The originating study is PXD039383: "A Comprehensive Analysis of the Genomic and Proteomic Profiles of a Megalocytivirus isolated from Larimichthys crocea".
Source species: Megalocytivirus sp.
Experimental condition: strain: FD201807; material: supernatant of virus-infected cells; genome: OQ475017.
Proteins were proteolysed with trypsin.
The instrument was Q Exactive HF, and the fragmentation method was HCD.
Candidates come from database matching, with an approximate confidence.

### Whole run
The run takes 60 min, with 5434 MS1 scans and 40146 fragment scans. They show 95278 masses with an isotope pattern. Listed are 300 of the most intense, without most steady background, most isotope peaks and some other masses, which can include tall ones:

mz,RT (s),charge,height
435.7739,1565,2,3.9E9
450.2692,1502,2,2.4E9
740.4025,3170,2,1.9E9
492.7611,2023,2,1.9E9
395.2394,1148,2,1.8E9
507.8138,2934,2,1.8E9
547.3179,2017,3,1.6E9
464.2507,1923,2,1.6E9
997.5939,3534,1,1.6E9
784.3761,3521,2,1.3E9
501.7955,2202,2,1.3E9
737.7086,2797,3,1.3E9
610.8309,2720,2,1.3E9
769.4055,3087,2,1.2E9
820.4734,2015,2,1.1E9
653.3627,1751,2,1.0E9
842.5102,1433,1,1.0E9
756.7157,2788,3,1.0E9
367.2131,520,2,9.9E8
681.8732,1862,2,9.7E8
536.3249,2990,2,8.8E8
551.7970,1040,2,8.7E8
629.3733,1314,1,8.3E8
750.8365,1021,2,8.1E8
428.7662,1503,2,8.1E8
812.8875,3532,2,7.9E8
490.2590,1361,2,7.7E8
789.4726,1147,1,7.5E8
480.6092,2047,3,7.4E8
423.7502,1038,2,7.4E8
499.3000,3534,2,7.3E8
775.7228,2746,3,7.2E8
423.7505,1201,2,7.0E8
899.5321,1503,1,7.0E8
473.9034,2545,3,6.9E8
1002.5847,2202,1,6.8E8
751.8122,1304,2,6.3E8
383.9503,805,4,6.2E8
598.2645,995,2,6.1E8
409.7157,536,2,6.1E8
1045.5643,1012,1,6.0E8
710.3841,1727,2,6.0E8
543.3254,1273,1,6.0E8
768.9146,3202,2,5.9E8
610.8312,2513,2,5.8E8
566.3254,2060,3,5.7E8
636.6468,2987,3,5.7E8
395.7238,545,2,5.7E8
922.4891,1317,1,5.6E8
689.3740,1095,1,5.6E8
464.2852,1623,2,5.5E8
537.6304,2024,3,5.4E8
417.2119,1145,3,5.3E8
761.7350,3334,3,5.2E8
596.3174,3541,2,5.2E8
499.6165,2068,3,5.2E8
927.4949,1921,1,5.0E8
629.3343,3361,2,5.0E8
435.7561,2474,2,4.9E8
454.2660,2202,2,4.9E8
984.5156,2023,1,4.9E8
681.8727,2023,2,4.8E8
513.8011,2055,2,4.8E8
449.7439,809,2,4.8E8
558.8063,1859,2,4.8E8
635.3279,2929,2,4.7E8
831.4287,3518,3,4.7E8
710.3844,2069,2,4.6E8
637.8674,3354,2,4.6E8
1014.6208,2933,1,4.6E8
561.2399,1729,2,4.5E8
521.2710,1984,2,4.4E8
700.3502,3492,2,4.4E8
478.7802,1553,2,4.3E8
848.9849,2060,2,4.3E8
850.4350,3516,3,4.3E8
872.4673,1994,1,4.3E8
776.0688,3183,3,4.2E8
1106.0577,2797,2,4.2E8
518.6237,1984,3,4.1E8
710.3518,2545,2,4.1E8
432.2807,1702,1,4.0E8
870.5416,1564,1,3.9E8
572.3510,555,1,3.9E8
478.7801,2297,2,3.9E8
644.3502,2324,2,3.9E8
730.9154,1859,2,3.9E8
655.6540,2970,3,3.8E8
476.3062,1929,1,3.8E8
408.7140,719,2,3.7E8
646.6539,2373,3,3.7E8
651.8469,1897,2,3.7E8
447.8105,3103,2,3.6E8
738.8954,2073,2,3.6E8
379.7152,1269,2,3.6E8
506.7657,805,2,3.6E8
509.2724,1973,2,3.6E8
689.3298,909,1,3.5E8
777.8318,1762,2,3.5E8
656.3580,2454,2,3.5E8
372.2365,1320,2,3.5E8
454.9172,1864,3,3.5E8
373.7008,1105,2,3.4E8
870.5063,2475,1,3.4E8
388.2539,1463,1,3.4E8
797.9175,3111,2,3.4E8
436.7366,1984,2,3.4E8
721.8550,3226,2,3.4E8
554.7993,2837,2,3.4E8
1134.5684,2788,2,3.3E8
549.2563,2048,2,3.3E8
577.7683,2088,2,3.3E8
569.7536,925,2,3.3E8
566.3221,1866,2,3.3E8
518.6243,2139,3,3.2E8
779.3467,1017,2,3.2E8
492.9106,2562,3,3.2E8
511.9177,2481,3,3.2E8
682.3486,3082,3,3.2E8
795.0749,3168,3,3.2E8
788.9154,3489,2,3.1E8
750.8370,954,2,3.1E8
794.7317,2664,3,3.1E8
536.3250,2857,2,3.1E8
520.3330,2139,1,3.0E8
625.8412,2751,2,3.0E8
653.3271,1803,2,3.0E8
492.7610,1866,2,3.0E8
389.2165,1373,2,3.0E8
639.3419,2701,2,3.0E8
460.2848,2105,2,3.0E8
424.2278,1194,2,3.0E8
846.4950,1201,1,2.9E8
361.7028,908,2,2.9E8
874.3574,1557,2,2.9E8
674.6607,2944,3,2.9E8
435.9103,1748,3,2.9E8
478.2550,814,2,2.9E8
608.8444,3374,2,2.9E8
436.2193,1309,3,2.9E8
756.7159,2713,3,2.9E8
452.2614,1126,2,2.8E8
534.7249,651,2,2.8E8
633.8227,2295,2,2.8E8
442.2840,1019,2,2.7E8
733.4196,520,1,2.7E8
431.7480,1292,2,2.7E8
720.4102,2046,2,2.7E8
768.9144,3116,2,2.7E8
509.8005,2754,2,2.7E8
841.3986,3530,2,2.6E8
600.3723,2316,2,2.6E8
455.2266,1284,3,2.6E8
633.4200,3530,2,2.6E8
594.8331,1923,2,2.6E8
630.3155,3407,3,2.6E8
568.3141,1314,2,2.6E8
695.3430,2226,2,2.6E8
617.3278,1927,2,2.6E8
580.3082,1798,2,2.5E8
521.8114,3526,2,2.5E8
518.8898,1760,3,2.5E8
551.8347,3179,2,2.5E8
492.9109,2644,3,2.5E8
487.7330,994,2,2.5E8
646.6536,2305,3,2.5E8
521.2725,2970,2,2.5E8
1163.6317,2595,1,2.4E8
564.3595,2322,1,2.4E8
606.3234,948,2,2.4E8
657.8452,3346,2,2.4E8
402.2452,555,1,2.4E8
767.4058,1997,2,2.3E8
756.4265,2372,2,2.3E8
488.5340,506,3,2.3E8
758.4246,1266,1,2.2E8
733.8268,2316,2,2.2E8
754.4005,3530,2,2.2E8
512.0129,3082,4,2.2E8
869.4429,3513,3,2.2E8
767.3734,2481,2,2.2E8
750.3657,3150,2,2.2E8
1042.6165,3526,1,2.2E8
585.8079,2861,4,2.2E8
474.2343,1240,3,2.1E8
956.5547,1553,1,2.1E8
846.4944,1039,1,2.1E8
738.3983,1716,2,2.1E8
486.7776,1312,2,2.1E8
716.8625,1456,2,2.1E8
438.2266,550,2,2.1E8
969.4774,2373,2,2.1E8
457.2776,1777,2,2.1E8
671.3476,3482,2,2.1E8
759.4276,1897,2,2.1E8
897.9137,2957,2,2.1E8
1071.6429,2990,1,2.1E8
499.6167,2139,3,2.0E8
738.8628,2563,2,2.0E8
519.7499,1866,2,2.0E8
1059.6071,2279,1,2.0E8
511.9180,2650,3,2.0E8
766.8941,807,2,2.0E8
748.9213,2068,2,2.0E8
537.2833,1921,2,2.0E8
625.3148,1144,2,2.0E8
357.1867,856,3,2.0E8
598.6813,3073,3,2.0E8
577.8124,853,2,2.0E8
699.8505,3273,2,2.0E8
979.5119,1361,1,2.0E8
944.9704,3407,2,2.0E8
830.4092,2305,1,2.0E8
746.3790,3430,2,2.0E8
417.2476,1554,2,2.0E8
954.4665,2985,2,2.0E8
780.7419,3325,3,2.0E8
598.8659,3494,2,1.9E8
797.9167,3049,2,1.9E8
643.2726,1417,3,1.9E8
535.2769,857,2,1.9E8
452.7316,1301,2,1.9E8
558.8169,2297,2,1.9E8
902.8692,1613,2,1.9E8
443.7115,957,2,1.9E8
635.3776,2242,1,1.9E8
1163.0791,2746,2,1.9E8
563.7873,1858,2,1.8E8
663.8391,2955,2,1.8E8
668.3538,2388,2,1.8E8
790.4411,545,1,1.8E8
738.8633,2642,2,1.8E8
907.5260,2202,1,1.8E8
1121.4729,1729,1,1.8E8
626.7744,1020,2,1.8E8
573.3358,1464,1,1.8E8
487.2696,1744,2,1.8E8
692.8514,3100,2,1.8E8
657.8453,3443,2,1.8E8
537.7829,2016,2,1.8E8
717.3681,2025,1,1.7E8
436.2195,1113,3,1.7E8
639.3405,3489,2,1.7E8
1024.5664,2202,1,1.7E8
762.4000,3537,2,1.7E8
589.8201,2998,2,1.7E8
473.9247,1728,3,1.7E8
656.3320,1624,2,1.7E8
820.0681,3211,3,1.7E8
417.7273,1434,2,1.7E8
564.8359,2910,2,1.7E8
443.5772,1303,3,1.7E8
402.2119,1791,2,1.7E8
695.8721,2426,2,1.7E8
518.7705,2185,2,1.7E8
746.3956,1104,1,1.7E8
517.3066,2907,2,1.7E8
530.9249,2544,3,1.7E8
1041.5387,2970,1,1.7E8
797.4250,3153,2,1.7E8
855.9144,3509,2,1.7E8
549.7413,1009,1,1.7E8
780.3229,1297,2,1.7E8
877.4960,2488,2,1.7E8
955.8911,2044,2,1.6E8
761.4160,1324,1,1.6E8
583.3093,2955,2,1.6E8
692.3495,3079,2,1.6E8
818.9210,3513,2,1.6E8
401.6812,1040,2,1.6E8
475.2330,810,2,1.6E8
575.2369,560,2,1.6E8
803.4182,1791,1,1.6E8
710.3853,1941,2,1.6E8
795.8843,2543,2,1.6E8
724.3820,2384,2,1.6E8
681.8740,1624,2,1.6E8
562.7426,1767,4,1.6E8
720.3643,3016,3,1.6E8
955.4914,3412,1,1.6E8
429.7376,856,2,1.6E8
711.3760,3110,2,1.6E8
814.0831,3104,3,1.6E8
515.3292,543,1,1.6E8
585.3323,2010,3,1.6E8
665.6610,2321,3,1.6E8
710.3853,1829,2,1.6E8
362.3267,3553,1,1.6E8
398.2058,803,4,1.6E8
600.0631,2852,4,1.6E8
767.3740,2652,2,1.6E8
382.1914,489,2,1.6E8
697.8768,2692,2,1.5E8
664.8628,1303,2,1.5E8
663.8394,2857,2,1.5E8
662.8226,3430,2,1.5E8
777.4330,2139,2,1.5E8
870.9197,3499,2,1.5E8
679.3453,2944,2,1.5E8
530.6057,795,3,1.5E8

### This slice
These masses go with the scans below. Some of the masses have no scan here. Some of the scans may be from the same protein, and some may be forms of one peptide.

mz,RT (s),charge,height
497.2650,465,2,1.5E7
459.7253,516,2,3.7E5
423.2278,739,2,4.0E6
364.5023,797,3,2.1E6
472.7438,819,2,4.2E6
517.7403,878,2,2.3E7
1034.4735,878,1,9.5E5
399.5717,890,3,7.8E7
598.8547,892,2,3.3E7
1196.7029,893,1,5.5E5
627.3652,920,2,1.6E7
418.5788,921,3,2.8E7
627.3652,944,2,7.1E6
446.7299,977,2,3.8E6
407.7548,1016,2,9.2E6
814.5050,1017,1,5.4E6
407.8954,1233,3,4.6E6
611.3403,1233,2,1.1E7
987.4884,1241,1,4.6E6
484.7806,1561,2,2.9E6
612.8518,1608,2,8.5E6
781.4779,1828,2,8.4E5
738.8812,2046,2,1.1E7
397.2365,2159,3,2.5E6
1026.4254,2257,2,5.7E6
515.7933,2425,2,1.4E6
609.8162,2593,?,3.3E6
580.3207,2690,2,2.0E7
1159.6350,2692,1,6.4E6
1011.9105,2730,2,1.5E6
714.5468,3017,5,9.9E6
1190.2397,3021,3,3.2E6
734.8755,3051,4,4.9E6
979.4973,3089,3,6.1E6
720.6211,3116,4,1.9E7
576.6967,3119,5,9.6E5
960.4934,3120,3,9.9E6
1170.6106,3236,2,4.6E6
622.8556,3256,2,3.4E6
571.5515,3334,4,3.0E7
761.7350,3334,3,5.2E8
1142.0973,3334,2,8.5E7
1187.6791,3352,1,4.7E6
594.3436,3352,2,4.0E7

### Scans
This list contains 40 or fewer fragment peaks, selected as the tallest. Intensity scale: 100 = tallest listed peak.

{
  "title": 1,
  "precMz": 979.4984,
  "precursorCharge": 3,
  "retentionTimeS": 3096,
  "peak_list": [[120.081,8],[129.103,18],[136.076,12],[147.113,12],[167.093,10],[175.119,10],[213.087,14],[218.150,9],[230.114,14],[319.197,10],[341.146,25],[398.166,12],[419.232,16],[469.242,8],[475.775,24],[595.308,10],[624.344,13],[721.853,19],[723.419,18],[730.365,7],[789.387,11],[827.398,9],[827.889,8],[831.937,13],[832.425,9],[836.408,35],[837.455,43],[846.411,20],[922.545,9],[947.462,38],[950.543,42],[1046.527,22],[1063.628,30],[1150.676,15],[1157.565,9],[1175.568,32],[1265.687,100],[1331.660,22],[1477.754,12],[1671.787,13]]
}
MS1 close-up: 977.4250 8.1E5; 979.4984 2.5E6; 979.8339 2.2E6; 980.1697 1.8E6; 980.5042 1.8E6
Proposed peptide: RPQELVNLLSDPDQGVEVTGH[Carbamidomethyl]FETAK
Estimated probability: 75%
Fragment assignments:
1265.687 b11
837.455 b7
950.543 b8
947.462 y8
836.408 y15++
1175.568 y10
1063.628 b9
341.146 int(PDQ)
475.775 b8++
1331.660 y12
1046.527 y9
846.411 y7
721.853 y13-NH3++
129.103 y1-H2O
723.419 b6
419.232 b7++
213.087 int(DP)
831.937 b15++
1671.787 y15
624.344 b5
398.166 int(PDQG)
1477.754 b13
147.113 y1
789.387 y6
319.197 y3
595.308 y5
218.150 y2
922.545 a8
1157.565 y10-H2O
827.398 y15-H2O++
120.081 imm(F)
827.889 y15-NH3++
730.365 y13++

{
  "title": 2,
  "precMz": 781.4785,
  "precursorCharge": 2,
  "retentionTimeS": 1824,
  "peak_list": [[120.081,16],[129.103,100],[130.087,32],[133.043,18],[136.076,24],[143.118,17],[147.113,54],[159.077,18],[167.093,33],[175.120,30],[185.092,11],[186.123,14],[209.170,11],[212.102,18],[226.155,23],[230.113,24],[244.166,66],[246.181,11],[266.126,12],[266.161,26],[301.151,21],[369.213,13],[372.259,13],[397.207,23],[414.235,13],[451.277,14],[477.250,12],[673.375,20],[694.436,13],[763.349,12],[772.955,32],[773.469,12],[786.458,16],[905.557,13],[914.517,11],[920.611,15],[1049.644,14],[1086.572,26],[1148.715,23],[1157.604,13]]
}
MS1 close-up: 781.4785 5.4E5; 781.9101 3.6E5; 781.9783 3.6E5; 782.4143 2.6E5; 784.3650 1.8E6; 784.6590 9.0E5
Proposed peptide: QTALVELLKH[Carbamidomethyl]KPK
Estimated probability: 65%
Next best: QTALVELLK[Carbamidomethyl]HKPK 10%
Fragment assignments, assuming the first:
129.103 y1-H2O
244.166 y2
147.113 y1
130.087 y1-NH3
772.955 precursor-NH3++
230.113 b2
397.207 b4-NH3
226.155 y2-H2O
1148.715 y9
301.151 b3
212.102 b2-H2O
920.611 y7
1049.644 y8
451.277 int(KH[Carbamidomethyl]K)
694.436 y5
372.259 y3
414.235 b4

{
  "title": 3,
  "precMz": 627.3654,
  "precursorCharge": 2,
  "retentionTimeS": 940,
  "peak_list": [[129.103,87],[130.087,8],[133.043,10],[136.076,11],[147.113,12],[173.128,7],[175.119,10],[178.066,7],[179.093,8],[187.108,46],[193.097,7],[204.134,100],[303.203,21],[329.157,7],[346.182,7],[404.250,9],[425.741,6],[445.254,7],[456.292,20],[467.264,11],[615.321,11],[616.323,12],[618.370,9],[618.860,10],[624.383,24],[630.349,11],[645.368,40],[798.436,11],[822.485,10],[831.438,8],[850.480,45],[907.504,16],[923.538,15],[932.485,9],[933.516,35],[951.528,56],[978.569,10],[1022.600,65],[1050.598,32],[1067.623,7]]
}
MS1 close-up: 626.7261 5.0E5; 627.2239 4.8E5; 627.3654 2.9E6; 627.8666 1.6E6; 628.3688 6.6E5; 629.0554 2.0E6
Proposed peptide: unknown

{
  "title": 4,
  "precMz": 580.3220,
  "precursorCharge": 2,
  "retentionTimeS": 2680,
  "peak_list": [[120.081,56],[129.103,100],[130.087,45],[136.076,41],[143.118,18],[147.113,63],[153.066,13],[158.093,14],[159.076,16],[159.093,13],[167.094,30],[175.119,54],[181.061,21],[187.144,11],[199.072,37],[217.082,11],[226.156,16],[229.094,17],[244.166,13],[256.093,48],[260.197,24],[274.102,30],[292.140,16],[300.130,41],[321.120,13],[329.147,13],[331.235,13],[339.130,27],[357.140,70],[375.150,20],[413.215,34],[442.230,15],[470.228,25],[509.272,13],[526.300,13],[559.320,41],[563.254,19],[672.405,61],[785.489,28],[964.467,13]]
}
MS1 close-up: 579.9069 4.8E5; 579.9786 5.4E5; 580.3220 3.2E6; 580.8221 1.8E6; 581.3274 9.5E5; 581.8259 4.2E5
Proposed peptide: [Formyl]-STGTLLNNAIK
Estimated probability: 90%
Fragment assignments:
129.103 y1-H2O
357.140 b4-H2O
147.113 y1
672.405 y6
256.093 b3-H2O
130.087 y1-NH3
300.130 int(NNA)
559.320 y5
199.072 b2-H2O
413.215 int(LNNA)
274.102 b3
785.489 y7
470.228 b5-H2O
260.197 y2
375.150 b4
229.094 int(NN)
159.076 int(TG)
331.235 y3
217.082 b2

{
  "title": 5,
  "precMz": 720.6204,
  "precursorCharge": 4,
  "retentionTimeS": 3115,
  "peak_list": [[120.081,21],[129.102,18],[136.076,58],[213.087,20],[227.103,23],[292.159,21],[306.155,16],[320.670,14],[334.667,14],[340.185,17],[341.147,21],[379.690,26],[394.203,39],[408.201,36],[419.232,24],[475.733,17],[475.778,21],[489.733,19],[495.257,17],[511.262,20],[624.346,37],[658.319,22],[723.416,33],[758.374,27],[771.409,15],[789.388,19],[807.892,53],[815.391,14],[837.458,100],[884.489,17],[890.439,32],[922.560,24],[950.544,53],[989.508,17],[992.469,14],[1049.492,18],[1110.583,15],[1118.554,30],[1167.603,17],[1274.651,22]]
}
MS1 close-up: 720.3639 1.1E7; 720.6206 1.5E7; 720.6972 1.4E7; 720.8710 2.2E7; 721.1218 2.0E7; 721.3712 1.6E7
Proposed peptide: RPQELVNLLSDPDQGVEVTGHFETAK
Estimated probability: 90%
Fragment assignments:
837.458 b7
950.544 b8
807.892 y15++
624.346 b5
723.416 b6
890.439 y8
1118.554 y10
419.232 b7++
1274.651 y12
341.147 int(PDQ)
475.778 b8++
120.081 imm(F)
213.087 int(DP)
511.262 b4
789.388 y7
129.102 y1-H2O
989.508 y9
495.257 y9++

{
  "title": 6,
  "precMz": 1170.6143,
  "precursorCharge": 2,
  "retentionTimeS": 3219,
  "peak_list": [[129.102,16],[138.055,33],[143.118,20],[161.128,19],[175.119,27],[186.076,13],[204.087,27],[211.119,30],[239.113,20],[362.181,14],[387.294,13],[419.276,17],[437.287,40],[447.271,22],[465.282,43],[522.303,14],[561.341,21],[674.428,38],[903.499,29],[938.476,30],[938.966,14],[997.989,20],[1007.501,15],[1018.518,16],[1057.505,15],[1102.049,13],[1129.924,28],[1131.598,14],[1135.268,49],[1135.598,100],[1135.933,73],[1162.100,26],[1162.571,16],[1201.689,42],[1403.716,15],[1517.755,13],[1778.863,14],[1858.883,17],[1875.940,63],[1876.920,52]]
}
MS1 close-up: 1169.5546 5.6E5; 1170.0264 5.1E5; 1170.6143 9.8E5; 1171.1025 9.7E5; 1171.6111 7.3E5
Proposed peptide: IITHPNFNGNTLDNDIM[Carbamidomethyl]LIK
Estimated probability: 40%
Protein: Trypsin (P00761, Sus scrofa), a common contaminant, if the peptide is right
Fragment assignments:
1875.940 y16
465.282 b4
437.287 a4
674.428 y5
938.476 y16++
903.499 y7
1162.100 precursor-NH3++
447.271 b4-H2O
561.341 y4
997.989 y17-H2O++
1858.883 y16-NH3
129.102 y1-H2O
1018.518 y8
1057.505 y18++
1403.716 y12
1131.598 y9
1778.863 y15
1517.755 y13

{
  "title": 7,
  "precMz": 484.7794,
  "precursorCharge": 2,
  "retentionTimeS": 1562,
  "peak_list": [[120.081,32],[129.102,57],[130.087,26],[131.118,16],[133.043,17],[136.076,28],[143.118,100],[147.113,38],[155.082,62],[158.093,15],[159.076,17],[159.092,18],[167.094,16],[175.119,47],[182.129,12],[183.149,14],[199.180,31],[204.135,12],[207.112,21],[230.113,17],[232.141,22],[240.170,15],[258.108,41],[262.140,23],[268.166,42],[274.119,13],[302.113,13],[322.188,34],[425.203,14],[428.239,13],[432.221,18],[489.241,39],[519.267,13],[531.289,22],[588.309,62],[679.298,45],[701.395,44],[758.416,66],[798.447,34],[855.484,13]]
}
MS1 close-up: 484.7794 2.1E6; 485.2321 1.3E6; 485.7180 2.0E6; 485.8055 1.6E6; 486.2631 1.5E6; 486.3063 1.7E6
Proposed peptide: unidentified

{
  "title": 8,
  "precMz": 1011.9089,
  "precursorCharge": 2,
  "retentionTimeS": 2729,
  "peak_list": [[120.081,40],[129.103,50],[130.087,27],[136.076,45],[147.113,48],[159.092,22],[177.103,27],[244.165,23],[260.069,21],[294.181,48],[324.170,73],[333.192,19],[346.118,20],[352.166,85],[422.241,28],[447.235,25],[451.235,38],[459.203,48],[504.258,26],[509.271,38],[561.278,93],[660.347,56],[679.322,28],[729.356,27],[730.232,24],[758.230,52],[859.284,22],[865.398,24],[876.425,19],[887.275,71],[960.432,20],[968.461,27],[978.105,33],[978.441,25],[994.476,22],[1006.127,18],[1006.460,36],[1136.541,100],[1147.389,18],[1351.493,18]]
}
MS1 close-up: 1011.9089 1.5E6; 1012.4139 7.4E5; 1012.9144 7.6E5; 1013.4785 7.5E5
Proposed peptide: [Formyl]-C[Carbamidomethyl]AC[Carbamidomethyl]SNHEPYFGYSGAFK
Estimated probability: 75%
Fragment assignments:
1136.541 y10
887.275 b7
758.230 b6
129.103 y1-H2O
294.181 y2
147.113 y1
136.076 imm(Y)
120.081 imm(F)
509.271 y5
422.241 y4
729.356 y7
130.087 y1-NH3
859.284 a7
260.069 b2
876.425 y8
1351.493 b11
1147.389 b9

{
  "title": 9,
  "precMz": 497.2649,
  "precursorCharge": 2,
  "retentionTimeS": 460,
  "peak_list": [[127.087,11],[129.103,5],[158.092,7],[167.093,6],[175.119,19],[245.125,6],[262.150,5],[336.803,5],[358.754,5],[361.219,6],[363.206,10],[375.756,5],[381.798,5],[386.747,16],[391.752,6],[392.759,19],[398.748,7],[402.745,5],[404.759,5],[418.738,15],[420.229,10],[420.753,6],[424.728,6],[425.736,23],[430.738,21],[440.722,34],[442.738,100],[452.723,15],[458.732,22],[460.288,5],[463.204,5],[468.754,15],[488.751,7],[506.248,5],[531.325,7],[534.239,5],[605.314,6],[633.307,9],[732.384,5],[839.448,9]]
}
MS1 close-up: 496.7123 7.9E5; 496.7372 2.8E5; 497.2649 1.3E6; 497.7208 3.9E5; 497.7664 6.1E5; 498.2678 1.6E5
Proposed peptide: GPNH[Carbamidomethyl]AVVSR
Estimated probability: 90%
Fragment assignments:
175.119 y1
468.754 y8++
127.087 a2
363.206 y6++
420.229 y7++
839.448 y7
633.307 b6
158.092 y1-NH3
488.751 precursor-NH3++
531.325 y5
245.125 y2-NH3
605.314 a6
361.219 y3
463.204 b4
262.150 y2
506.248 a5
534.239 b5
732.384 b7
460.288 y4

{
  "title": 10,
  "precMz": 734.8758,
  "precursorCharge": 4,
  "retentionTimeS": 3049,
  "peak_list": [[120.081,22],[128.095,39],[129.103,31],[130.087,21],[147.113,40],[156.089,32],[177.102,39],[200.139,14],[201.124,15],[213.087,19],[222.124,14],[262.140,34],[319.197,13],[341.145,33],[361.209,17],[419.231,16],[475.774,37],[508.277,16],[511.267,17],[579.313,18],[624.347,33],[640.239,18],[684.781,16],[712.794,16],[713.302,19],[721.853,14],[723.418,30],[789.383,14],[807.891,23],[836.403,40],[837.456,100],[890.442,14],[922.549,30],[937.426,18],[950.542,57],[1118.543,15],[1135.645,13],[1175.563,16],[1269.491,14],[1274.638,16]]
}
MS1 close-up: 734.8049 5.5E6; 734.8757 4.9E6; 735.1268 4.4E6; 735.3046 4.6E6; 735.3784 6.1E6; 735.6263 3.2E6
Proposed peptide: RPQELVNLLSDPD[Carbamidomethyl]QGVEVTGHFETAK
Estimated probability: 25%
Next best: RPQELVNLLSD[Carbamidomethyl]PDQGVEVTGHFETAK 10%
Fragment assignments, assuming the first:
837.456 b7
950.542 b8
147.113 y1
836.403 y15++
475.774 b8++
624.347 b5
129.103 y1-H2O
723.418 b6
922.549 a8
120.081 imm(F)
130.087 y1-NH3
213.087 int(DP)
937.426 y17++
511.267 b4
419.231 b7++
1274.638 y12
201.124 y2-NH3
1118.543 y10
890.442 y8
200.139 y2-H2O
789.383 y7
319.197 y3

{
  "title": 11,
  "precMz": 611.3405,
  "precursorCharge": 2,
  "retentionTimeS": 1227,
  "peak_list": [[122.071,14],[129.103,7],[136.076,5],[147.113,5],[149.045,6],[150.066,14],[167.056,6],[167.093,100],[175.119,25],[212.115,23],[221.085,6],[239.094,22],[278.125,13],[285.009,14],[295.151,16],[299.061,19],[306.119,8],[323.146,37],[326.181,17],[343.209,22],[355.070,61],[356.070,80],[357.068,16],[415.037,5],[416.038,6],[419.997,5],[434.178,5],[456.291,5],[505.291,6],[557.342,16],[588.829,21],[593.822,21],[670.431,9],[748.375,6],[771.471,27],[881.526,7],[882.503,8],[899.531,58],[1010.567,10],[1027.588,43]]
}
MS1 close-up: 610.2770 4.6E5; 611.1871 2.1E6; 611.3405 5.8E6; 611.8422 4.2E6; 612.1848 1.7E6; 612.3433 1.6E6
Proposed peptide: H[Carbamidomethyl]QQTITIPAR
Estimated probability: 65%
Next best: [Carbamidomethyl]-HQQTITIPAR 20%
Fragment assignments, assuming the first:
167.093 a1
899.531 y8
1027.588 y9
323.146 b2
771.471 y7
175.119 y1
343.209 y3
326.181 y3-NH3
557.342 y5
295.151 a2
1010.567 y9-NH3
670.431 y6
882.503 y8-NH3
306.119 b2-NH3
881.526 y8-H2O
505.291 y9-H2O++
748.375 b6-H2O
456.291 y4
434.178 b3-NH3

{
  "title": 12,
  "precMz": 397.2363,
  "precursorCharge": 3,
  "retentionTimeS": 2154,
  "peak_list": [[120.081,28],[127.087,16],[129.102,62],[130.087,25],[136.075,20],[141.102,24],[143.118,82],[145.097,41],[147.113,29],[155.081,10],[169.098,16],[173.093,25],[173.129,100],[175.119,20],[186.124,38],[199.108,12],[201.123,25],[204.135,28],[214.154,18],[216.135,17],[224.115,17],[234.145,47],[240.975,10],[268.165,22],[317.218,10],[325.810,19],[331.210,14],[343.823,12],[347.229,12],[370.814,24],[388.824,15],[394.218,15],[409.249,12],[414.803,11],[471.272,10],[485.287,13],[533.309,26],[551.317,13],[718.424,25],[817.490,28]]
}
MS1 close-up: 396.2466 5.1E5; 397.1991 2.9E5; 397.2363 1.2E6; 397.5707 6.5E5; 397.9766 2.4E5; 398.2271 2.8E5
Proposed peptide: ATSIVK[Carbamidomethyl]WISK
Estimated probability: 75%
Fragment assignments:
129.102 y1-H2O
234.145 y2
145.097 a2
147.113 y1
817.490 y6
533.309 y4
130.087 y1-NH3
718.424 y5
173.093 b2
216.135 y2-H2O
551.317 y9-NH3++
485.287 int(K[Carbamidomethyl]WI)
409.249 y6++
347.229 y3
155.081 b2-H2O
471.272 int(VK[Carbamidomethyl]W)

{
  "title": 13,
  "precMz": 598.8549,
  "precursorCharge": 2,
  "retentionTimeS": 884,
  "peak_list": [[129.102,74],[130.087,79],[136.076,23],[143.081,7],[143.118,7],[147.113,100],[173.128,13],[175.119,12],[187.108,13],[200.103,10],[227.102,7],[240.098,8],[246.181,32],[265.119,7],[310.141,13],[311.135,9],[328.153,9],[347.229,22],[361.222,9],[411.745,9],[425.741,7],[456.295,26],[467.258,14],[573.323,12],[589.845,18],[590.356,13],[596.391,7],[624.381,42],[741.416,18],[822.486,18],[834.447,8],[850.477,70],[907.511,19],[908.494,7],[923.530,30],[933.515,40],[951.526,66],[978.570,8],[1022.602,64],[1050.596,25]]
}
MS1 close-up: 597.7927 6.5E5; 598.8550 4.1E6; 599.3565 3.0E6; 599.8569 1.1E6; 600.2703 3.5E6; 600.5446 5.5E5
Proposed peptide: VSIRPAPETVK
Estimated probability: 99%
Fragment assignments:
147.113 y1
130.087 y1-NH3
129.102 y1-H2O
850.477 b8
951.526 b9
1022.602 a10
624.381 b6
933.515 b9-H2O
246.181 y2
923.530 a9
456.295 b4
1050.596 b10
347.229 y3
822.486 a8
741.416 y7
589.845 precursor-H2O++
467.258 b9-H2O++
187.108 b2
573.323 y5
361.222 b7++
425.741 b8++
227.102 int(PE)
596.391 a6

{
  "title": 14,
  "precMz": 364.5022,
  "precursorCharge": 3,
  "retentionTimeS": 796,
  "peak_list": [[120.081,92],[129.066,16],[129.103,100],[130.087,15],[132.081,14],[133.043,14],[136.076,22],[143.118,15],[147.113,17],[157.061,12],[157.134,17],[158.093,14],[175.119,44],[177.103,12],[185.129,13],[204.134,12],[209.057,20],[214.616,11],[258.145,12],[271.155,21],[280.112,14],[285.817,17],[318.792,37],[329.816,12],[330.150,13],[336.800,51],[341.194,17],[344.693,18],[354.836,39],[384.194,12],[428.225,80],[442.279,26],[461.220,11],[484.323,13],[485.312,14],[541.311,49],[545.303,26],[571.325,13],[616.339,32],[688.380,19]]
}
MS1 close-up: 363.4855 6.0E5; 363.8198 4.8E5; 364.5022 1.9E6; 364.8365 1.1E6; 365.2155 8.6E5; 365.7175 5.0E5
Proposed peptide: NEC[Carbamidomethyl]FLSH[Carbamidomethyl]K
Estimated probability: 75%
Fragment assignments:
129.103 y1-H2O
120.081 imm(F)
428.225 y3
541.311 y4
271.155 y4++
688.380 y5
344.693 y5++
341.194 y2
147.113 y1
130.087 y1-NH3
133.043 imm(C(cam))
214.616 y3++

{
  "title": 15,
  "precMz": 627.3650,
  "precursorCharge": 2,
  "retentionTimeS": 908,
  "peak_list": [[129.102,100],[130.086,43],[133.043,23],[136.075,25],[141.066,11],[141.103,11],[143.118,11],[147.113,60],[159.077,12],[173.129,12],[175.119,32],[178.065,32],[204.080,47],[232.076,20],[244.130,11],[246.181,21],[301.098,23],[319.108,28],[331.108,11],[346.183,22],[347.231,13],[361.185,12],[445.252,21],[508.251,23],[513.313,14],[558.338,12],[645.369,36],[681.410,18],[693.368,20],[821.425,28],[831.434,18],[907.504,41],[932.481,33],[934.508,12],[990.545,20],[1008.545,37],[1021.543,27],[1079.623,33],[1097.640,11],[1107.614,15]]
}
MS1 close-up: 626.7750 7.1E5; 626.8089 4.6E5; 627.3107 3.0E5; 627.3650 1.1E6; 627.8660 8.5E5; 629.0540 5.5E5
Against scan 13, this peptide measures about 57.02 Da heavier. Shared peaks include scan 13's y1, y2 and y3. Moved by the same mass: scan 13's b2 to 244.130, b4 to 513.313, b6 to 681.410, b8 to 907.504, b9 to 1008.545.
Proposed peptide: [Carbamidomethyl]-VSIRPAPETVK
Estimated probability: 85%
Fragment assignments:
129.102 a1
147.113 y1
130.086 y1-NH3
907.504 b8
1008.545 b9
1079.623 y10-H2O
246.181 y2
445.252 b8-H2O++
990.545 b9-H2O
681.410 b6
1107.614 b10
513.313 b4
347.231 y3
244.130 b2
1097.640 y10

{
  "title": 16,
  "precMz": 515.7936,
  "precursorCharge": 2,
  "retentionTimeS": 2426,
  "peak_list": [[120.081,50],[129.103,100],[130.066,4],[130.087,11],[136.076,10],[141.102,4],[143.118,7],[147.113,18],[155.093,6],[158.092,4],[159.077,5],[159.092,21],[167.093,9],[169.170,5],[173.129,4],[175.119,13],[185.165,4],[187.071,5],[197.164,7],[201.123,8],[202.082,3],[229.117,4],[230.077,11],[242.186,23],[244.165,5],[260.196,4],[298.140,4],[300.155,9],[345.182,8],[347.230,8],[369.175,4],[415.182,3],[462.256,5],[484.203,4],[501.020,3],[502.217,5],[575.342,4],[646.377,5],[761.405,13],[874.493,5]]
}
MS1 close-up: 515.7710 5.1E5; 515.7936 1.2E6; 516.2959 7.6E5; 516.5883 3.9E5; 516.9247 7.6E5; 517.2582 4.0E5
Proposed peptide: [Carbamidomethyl]-VLDALDSIK
Estimated probability: 90%
Fragment assignments:
129.103 a1
242.186 a2
147.113 y1
761.405 y7
130.087 y1-NH3
300.155 int(LDA)
347.230 y3
201.123 int(SI)
646.377 y6
187.071 int(DA)
159.077 int(DA-CO)
874.493 y8
462.256 y4
173.129 int(SI-CO)
229.117 int(LD)
260.196 y2
575.342 y5
415.182 int(DALD)

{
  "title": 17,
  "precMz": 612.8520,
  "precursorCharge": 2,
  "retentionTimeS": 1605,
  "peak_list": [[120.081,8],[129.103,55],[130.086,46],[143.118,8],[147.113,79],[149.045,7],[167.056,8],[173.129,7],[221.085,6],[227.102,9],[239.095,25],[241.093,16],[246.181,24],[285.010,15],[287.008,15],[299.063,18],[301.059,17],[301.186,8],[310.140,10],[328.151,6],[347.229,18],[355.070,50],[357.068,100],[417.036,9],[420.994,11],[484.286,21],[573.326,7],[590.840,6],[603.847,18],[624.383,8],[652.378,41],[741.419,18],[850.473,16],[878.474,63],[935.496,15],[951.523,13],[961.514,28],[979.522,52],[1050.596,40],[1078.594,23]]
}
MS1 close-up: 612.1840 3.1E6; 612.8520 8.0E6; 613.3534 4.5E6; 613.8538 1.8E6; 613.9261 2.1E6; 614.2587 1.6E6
Compared with scan 13, the neutral mass is about 27.99 Da heavier. Shared peaks include scan 13's y1, y2, y3, y5 and y7. Moved by the same mass: that scan's b4 to 484.286, b6 to 652.378, b8 to 878.474, b9 to 979.522, b10 to 1078.594.
Proposed peptide: [Formyl]-VSIRPAPETVK
Estimated probability: 85%
Fragment assignments:
147.113 y1
878.474 b8
129.103 y1-H2O
979.522 b9
130.086 y1-NH3
652.378 b6
1050.596 a10
961.514 b9-H2O
246.181 y2
1078.594 b10
484.286 b4
603.847 precursor-H2O++
741.419 y7
347.229 y3
850.473 a8
951.523 a9
310.140 int(PET-H2O)
227.102 int(PE)
624.383 a6
573.326 y5
328.151 int(PET)

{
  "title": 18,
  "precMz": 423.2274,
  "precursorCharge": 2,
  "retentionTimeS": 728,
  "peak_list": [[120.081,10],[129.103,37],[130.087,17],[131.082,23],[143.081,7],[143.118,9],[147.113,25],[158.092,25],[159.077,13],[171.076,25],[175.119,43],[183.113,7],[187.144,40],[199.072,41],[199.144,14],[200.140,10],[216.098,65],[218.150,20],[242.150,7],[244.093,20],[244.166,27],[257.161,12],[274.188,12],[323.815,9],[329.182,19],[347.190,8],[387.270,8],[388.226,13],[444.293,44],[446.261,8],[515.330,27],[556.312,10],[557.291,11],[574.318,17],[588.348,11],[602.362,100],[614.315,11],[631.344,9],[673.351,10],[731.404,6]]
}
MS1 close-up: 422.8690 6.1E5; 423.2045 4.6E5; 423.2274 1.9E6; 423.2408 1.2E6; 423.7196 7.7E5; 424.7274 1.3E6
Proposed peptide: [Carbamidomethyl]-GESAGLVR
Estimated probability: 85%
Fragment assignments:
602.362 y6
216.098 a2
444.293 y4
175.119 y1
515.330 y5
158.092 y1-NH3
131.082 int(SA-CO)
244.093 b2
329.182 int(SAGL)
159.077 int(SA)
257.161 y2-NH3
274.188 y2
387.270 y3
242.150 int(AGL)
731.404 y7

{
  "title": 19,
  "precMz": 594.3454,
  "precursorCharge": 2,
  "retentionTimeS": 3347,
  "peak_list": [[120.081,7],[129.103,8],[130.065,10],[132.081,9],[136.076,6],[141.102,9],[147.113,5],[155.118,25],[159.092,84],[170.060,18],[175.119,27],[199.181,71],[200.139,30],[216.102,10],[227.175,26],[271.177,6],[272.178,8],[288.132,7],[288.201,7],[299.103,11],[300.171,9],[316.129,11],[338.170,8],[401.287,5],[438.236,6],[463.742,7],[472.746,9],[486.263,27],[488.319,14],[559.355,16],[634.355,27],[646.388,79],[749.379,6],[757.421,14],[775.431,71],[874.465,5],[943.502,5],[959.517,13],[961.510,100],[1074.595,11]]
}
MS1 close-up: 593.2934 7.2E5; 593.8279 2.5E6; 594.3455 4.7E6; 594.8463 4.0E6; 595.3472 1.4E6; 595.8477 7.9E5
Proposed peptide: ILWESASLLR
Estimated probability: 99%
Fragment assignments:
961.510 y8
159.092 imm(W)
646.388 y6
199.181 a2
775.431 y7
175.119 y1
227.175 b2
559.355 y5
757.421 y7-H2O
488.319 y4
316.129 int(WE)
1074.595 y9
472.746 y8-NH3++
300.171 int(LW)
272.178 int(LW-CO)
288.201 y2
288.132 int(WE-CO)
271.177 y2-NH3
943.502 y8-H2O
401.287 y3

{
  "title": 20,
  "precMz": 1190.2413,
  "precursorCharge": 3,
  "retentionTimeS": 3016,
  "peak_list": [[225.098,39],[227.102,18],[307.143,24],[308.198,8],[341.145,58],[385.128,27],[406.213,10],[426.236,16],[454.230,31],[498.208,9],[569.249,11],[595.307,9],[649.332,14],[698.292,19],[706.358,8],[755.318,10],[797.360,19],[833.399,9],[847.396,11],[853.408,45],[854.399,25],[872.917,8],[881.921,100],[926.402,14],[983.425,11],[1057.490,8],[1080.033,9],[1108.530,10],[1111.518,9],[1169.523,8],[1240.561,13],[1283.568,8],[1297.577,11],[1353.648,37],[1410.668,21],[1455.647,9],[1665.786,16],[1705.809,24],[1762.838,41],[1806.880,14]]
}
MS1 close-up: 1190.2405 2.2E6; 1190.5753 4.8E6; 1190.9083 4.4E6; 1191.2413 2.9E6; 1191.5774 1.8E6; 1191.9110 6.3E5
Proposed peptide: SHC[Carbamidomethyl]IAEVEKDAIPENLPPLTAD[Carbamidomethyl]FAEDKDVC[Carbamidomethyl]K
Estimated probability: 55%
Next best: SHC[Carbamidomethyl]IAEVEKDAIPENLPPLTADFAED[Carbamidomethyl]KDVC[Carbamidomethyl]K 5%
Fragment assignments, assuming the first:
881.921 y15++
341.145 int(PEN)
1762.838 y15
225.098 b2
1353.648 b12
454.230 int(IPEN)
385.128 b3
307.143 y2
797.360 b7
698.292 b6
227.102 int(PE)
1665.786 y14
1806.880 b16
926.402 b8
649.332 y5
1240.561 b11
847.396 b15++
569.249 b5
1108.530 y19++
406.213 y3
498.208 b4
1111.518 y9
1455.647 y12
833.399 y14++
1169.523 b10
308.198 int(LPP)
1283.568 y10
872.917 y15-H2O++

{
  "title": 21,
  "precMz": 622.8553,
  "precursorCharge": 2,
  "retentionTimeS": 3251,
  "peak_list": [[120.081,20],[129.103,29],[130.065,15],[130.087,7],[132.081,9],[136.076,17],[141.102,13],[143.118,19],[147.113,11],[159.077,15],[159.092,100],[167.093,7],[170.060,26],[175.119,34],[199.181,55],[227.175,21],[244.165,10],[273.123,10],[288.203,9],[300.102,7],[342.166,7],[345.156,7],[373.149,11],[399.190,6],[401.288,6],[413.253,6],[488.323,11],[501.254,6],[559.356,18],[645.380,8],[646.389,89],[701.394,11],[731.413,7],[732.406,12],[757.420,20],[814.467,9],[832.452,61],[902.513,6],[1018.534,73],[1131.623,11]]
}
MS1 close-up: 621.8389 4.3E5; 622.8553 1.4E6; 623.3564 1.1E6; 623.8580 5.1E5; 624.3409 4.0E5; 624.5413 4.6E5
Relative to scan 19, the neutral mass is about 57.02 Da heavier. Recurring here: scan 19's b2, y1, y2, y3, y4, y5 and y6. Moved by the same mass: scan 19's y7 to 832.452, y8 to 1018.534, y9 to 1131.623.
Proposed peptide: ILWE[Carbamidomethyl]SASLLR
Estimated probability: 90%
Fragment assignments:
159.092 imm(W)
646.389 y6
1018.534 y8
832.452 y7
199.181 a2
175.119 y1
227.175 b2
559.356 y5
159.077 int(SA)
373.149 int(WE[Carbamidomethyl])
488.323 y4
1131.623 y9
288.203 y2
345.156 int(WE[Carbamidomethyl]-CO)
401.288 y3
413.253 b3
501.254 y8-NH3++

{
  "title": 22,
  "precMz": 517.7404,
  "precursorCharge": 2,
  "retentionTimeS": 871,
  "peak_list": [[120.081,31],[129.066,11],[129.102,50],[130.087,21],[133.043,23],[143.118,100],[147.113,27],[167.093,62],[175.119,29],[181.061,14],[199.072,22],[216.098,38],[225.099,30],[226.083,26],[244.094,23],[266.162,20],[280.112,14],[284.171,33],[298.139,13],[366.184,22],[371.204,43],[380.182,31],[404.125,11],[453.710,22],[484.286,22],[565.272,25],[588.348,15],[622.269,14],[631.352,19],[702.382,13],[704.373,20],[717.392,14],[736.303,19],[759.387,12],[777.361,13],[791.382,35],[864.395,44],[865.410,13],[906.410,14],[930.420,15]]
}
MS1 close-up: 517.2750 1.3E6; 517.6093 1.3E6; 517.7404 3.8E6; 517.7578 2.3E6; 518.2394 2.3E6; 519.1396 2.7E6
Proposed peptide: NEC[Carbamidomethyl]FLSHK
Estimated probability: 99%
Fragment assignments:
129.102 y1-H2O
371.204 y3
216.098 a2
791.382 y6
284.171 y2
120.081 imm(F)
147.113 y1
226.083 b2-H2O
133.043 imm(C(cam))
244.094 b2
484.286 y4
130.087 y1-NH3
266.162 y2-H2O
631.352 y5
404.125 b3

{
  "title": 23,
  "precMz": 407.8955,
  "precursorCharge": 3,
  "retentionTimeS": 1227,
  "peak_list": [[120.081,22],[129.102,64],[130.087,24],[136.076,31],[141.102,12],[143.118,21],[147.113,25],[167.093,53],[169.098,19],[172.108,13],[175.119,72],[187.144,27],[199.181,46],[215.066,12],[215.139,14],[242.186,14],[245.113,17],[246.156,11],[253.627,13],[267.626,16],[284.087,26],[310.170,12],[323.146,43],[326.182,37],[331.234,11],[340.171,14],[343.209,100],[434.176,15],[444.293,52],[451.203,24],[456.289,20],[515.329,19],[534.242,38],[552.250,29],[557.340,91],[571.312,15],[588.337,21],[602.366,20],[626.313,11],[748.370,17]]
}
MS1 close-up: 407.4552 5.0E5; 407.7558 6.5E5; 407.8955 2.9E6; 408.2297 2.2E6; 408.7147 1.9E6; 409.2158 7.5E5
Proposed peptide: [Carbamidomethyl]-HQQTITIPAR
Estimated probability: 40%
Next best: H[Carbamidomethyl]QQTITIPAR 35%
Fragment assignments, assuming the first:
343.209 y3
557.340 y5
175.119 y1
167.093 a1
323.146 b2
534.242 b4-H2O
326.182 y3-NH3
552.250 b4
187.144 int(TI-CO)
451.203 b3
456.289 y4
169.098 int(PA)
748.370 b6-H2O
267.626 b4-H2O++
434.176 b3-NH3
215.139 int(TI)
172.108 y3++
141.102 int(PA-CO)
246.156 y2

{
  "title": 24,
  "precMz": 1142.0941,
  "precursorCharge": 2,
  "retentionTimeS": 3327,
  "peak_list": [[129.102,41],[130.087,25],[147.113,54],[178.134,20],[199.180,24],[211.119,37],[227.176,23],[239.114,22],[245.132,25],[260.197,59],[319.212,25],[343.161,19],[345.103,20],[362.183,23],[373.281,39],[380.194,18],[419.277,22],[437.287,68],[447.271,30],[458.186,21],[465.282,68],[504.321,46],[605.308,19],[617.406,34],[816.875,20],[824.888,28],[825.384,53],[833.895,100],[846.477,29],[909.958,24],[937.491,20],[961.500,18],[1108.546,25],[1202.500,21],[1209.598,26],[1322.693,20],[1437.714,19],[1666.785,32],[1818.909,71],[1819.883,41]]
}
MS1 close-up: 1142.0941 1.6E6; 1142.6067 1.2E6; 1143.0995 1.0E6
Proposed peptide: IITHPNFNGNTLDNDIMLIK
Estimated probability: 99%
Protein: Trypsin (P00761, Sus scrofa), a common contaminant
Fragment assignments:
833.895 b15++
1818.909 y16
465.282 b4
437.287 a4
260.197 y2
147.113 y1
825.384 b15-NH3++
504.321 y4
129.102 y1-H2O
373.281 y3
211.119 int(TH-CO)
617.406 y5
1666.785 b15
447.271 b4-H2O
846.477 y7
824.888 b15-H2O++
1209.598 b11
245.132 int(IM)
1108.546 b10
130.087 y1-NH3
909.958 y16++
199.180 a2
227.176 b2
239.114 int(TH)
458.186 int(LDND)
1322.693 b12
345.103 int(DND)
937.491 b8
605.308 b11++
343.161 int(LDN)
1437.714 b13
961.500 y8

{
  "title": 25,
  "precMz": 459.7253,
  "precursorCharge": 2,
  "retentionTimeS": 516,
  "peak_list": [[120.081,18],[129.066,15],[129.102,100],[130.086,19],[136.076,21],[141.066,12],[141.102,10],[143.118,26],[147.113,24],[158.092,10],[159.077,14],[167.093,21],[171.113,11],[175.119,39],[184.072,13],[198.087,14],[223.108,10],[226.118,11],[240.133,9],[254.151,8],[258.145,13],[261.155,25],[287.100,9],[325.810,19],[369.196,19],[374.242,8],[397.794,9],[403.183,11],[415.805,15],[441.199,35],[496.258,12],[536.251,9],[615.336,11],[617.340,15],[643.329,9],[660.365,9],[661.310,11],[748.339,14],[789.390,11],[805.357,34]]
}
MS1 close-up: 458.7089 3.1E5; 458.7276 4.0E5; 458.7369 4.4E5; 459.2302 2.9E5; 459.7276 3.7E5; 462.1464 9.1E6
Proposed peptide: LGSYEH[Carbamidomethyl]R
Estimated probability: 75%
Fragment assignments:
175.119 y1
805.357 y6
143.118 a2
136.076 imm(Y)
369.196 y2
748.339 y5
258.145 b3
661.310 y4
171.113 b2
403.183 y6++
158.092 y1-NH3
240.133 b3-H2O

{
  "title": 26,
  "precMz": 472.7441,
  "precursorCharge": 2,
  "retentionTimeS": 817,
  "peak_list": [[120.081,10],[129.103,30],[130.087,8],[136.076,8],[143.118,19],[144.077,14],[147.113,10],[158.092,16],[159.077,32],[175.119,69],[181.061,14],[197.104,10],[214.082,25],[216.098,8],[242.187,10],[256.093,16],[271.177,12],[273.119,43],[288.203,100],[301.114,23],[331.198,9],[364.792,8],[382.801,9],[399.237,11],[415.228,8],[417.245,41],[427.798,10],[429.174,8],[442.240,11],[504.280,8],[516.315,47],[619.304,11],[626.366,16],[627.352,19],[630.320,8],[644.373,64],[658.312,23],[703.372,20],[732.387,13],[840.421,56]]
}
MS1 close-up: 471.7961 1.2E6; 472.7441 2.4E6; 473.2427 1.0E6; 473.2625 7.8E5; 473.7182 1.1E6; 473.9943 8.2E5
Proposed peptide: [Carbamidomethyl]-NEQVEIR
Estimated probability: 60%
Next best: NE[Carbamidomethyl]QVEIR 15%
Fragment assignments, assuming the first:
288.203 y2
175.119 y1
644.373 y5
516.315 y4
273.119 a2
417.245 y3
301.114 b2
627.352 y5-NH3
626.366 y5-H2O
158.092 y1-NH3
144.077 a1
271.177 y2-NH3
399.237 y3-H2O
429.174 b3

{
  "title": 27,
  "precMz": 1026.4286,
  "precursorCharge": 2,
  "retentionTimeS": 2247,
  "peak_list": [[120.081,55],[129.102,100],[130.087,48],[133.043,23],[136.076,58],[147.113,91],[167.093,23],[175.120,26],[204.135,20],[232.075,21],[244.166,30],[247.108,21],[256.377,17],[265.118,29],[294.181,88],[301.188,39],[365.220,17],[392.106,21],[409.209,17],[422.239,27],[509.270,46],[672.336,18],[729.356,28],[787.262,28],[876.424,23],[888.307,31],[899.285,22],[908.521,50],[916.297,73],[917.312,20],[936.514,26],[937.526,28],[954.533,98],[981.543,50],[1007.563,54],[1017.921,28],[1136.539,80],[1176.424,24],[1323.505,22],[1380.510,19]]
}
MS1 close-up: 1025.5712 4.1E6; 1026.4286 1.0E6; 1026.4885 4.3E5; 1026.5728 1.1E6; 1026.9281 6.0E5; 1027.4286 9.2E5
Proposed peptide: C[Carbamidomethyl]AC[Carbamidomethyl]SNH[Carbamidomethyl]EPYFGYSGAFK
Estimated probability: 70%
Fragment assignments:
129.102 y1-H2O
147.113 y1
294.181 y2
1136.539 y10
916.297 b7
136.076 imm(Y)
120.081 imm(F)
130.087 y1-NH3
509.270 y5
888.307 a7
729.356 y7
787.262 b6
422.239 y4
1176.424 b9
876.424 y8
133.043 a1
899.285 b7-NH3
232.075 b2
392.106 b3
1380.510 b11
672.336 y6
365.220 y3

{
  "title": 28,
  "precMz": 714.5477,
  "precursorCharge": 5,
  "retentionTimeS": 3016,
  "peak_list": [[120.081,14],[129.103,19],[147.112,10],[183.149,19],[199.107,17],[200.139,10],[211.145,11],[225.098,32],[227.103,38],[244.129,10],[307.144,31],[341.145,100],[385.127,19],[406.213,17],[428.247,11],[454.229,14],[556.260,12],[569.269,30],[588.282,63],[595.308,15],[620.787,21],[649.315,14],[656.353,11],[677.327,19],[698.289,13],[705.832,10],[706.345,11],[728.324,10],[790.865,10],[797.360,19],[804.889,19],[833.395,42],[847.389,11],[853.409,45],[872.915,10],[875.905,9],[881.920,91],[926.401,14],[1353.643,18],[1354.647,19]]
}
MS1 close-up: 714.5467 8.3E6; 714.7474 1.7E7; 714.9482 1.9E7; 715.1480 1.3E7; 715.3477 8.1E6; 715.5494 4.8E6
Proposed peptide: SHC[Carbamidomethyl]IAEVEKDAIPENLPPLTAD[Carbamidomethyl]FAEDKDVC[Carbamidomethyl]K
Estimated probability: 35%
Next best: SHC[Carbamidomethyl]IAEVEKDAIPENLPPLTADFAEDKD[Carbamidomethyl]VC[Carbamidomethyl]K 20%; SHC[Carbamidomethyl]IAEVEKDAIPENLPPLTADFAED[Carbamidomethyl]KDVC[Carbamidomethyl]K 5%
Fragment assignments, assuming the first:
341.145 int(PEN)
881.920 y15++
588.282 y15+++
833.395 y14++
227.103 int(PE)
225.098 b2
307.144 y2
620.787 b11++
677.327 b12++
797.360 b7
385.127 b3
1354.647 b12 isotope
129.103 y1-H2O
183.149 int(IP-CO)
1353.643 b12
406.213 y3
199.107 int(PE-CO)
926.401 b8
454.229 int(IPEN)
120.081 imm(F)
698.289 b6
556.260 y9++
847.389 b15++
211.145 int(IP)
428.247 int(KDAI)
872.915 y15-H2O++
244.129 int(KD)
147.112 y1
728.324 y12++

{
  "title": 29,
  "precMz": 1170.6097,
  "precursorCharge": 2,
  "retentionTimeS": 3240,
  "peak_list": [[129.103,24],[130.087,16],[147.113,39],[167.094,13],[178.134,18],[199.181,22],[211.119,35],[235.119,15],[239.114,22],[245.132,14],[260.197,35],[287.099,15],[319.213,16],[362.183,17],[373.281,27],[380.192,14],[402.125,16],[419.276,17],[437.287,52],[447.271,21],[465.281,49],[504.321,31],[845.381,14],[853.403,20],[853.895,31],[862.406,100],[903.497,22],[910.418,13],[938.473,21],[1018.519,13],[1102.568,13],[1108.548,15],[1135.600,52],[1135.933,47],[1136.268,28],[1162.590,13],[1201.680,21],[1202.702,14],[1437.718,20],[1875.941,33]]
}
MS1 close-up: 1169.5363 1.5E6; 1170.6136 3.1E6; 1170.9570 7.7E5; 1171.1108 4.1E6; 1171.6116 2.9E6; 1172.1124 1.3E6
Proposed peptide: IITHPNFNGNTLDND[Carbamidomethyl]IMLIK
Estimated probability: 40%
Protein: Trypsin (P00761, Sus scrofa), a common contaminant, if the peptide is right
Fragment assignments:
862.406 b15++
437.287 a4
465.281 b4
147.113 y1
211.119 int(TH-CO)
260.197 y2
1875.941 y16
853.895 b15-NH3++
504.321 y4
373.281 y3
129.103 y1-H2O
239.114 int(TH)
903.497 y7
199.181 a2
938.473 y16++
447.271 b4-H2O
1437.718 b13
853.403 b15-H2O++
130.087 y1-NH3
402.125 int(DND[Carbamidomethyl])
1108.548 b10
235.119 int(HP)
287.099 int(ND[Carbamidomethyl])
245.132 int(IM)
1018.519 y8

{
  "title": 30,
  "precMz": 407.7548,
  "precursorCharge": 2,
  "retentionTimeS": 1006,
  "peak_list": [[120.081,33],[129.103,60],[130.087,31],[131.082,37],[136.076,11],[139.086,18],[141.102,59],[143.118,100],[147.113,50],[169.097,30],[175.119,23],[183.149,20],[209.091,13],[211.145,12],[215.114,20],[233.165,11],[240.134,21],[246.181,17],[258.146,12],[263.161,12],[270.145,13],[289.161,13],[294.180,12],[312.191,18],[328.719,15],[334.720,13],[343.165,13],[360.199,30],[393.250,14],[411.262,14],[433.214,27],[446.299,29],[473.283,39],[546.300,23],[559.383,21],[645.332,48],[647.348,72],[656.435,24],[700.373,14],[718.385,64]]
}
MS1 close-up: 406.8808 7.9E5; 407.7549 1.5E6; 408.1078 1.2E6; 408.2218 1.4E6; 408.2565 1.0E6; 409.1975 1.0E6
Proposed peptide: [Carbamidomethyl]-TPITVVK
Estimated probability: 90%
Fragment assignments:
129.103 y1-H2O
147.113 y1
131.082 a1
130.087 y1-NH3
446.299 y4
656.435 y6
559.383 y5
312.191 int(PIT)
246.181 y2
328.719 y6++
411.262 int(PITV)
294.180 int(PIT-H2O)

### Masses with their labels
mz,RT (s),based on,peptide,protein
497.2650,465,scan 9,GPNH[Carbamidomethyl]AVVSR,-
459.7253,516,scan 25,LGSYEH[Carbamidomethyl]R (uncertain),-
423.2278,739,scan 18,[Carbamidomethyl]-GESAGLVR,-
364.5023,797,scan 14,NEC[Carbamidomethyl]FLSH[Carbamidomethyl]K (uncertain),-
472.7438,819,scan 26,[Carbamidomethyl]-NEQVEIR (uncertain),-
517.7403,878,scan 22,NEC[Carbamidomethyl]FLSHK,-
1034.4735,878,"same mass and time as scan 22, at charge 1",NEC[Carbamidomethyl]FLSHK,-
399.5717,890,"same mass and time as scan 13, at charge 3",VSIRPAPETVK,-
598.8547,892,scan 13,VSIRPAPETVK,-
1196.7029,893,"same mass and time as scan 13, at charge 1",VSIRPAPETVK,-
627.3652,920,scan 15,[Carbamidomethyl]-VSIRPAPETVK,-
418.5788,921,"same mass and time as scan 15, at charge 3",[Carbamidomethyl]-VSIRPAPETVK,-
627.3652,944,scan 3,unassigned,-
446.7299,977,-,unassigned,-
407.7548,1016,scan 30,[Carbamidomethyl]-TPITVVK,-
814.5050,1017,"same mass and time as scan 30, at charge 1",[Carbamidomethyl]-TPITVVK,-
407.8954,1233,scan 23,[Carbamidomethyl]-HQQTITIPAR (only a guess),-
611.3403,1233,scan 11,H[Carbamidomethyl]QQTITIPAR (site uncertain),-
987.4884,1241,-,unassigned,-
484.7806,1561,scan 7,unassigned,-
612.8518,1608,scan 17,[Formyl]-VSIRPAPETVK,-
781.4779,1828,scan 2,QTALVELLKH[Carbamidomethyl]KPK (uncertain),-
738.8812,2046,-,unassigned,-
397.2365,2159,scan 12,ATSIVK[Carbamidomethyl]WISK (uncertain),-
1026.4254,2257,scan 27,C[Carbamidomethyl]AC[Carbamidomethyl]SNH[Carbamidomethyl]EPYFGYSGAFK (uncertain),-
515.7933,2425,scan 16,[Carbamidomethyl]-VLDALDSIK,-
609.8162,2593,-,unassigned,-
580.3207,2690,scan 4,[Formyl]-STGTLLNNAIK,-
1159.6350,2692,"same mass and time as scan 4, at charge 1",[Formyl]-STGTLLNNAIK,-
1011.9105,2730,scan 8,[Formyl]-C[Carbamidomethyl]AC[Carbamidomethyl]SNHEPYFGYSGAFK (uncertain),-
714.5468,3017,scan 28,SHC[Carbamidomethyl]IAEVEKDAIPENLPPLTAD[Carbamidomethyl]FAEDKDVC[Carbamidomethyl]K (only a guess),-
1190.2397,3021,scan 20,SHC[Carbamidomethyl]IAEVEKDAIPENLPPLTAD[Carbamidomethyl]FAEDKDVC[Carbamidomethyl]K (uncertain),-
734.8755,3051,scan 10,RPQELVNLLSDPD[Carbamidomethyl]QGVEVTGHFETAK (only a guess),-
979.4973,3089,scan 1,RPQELVNLLSDPDQGVEVTGH[Carbamidomethyl]FETAK (uncertain),-
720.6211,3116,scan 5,RPQELVNLLSDPDQGVEVTGHFETAK,-
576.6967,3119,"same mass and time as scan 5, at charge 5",RPQELVNLLSDPDQGVEVTGHFETAK,-
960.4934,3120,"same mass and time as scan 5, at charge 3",RPQELVNLLSDPDQGVEVTGHFETAK,-
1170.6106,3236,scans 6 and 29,IITHPNFNGNTLDND[Carbamidomethyl]IMLIK (only a guess),"Trypsin (P00761) of Sus scrofa, a contaminant, if the peptide is right"
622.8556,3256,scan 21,ILWE[Carbamidomethyl]SASLLR,-
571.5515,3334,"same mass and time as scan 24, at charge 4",IITHPNFNGNTLDNDIMLIK,"Trypsin (P00761) of Sus scrofa, a contaminant"
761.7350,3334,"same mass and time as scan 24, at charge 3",IITHPNFNGNTLDNDIMLIK,"Trypsin (P00761) of Sus scrofa, a contaminant"
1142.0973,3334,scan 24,IITHPNFNGNTLDNDIMLIK,"Trypsin (P00761) of Sus scrofa, a contaminant"
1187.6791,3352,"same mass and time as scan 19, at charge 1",ILWESASLLR,-
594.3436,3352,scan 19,ILWESASLLR,-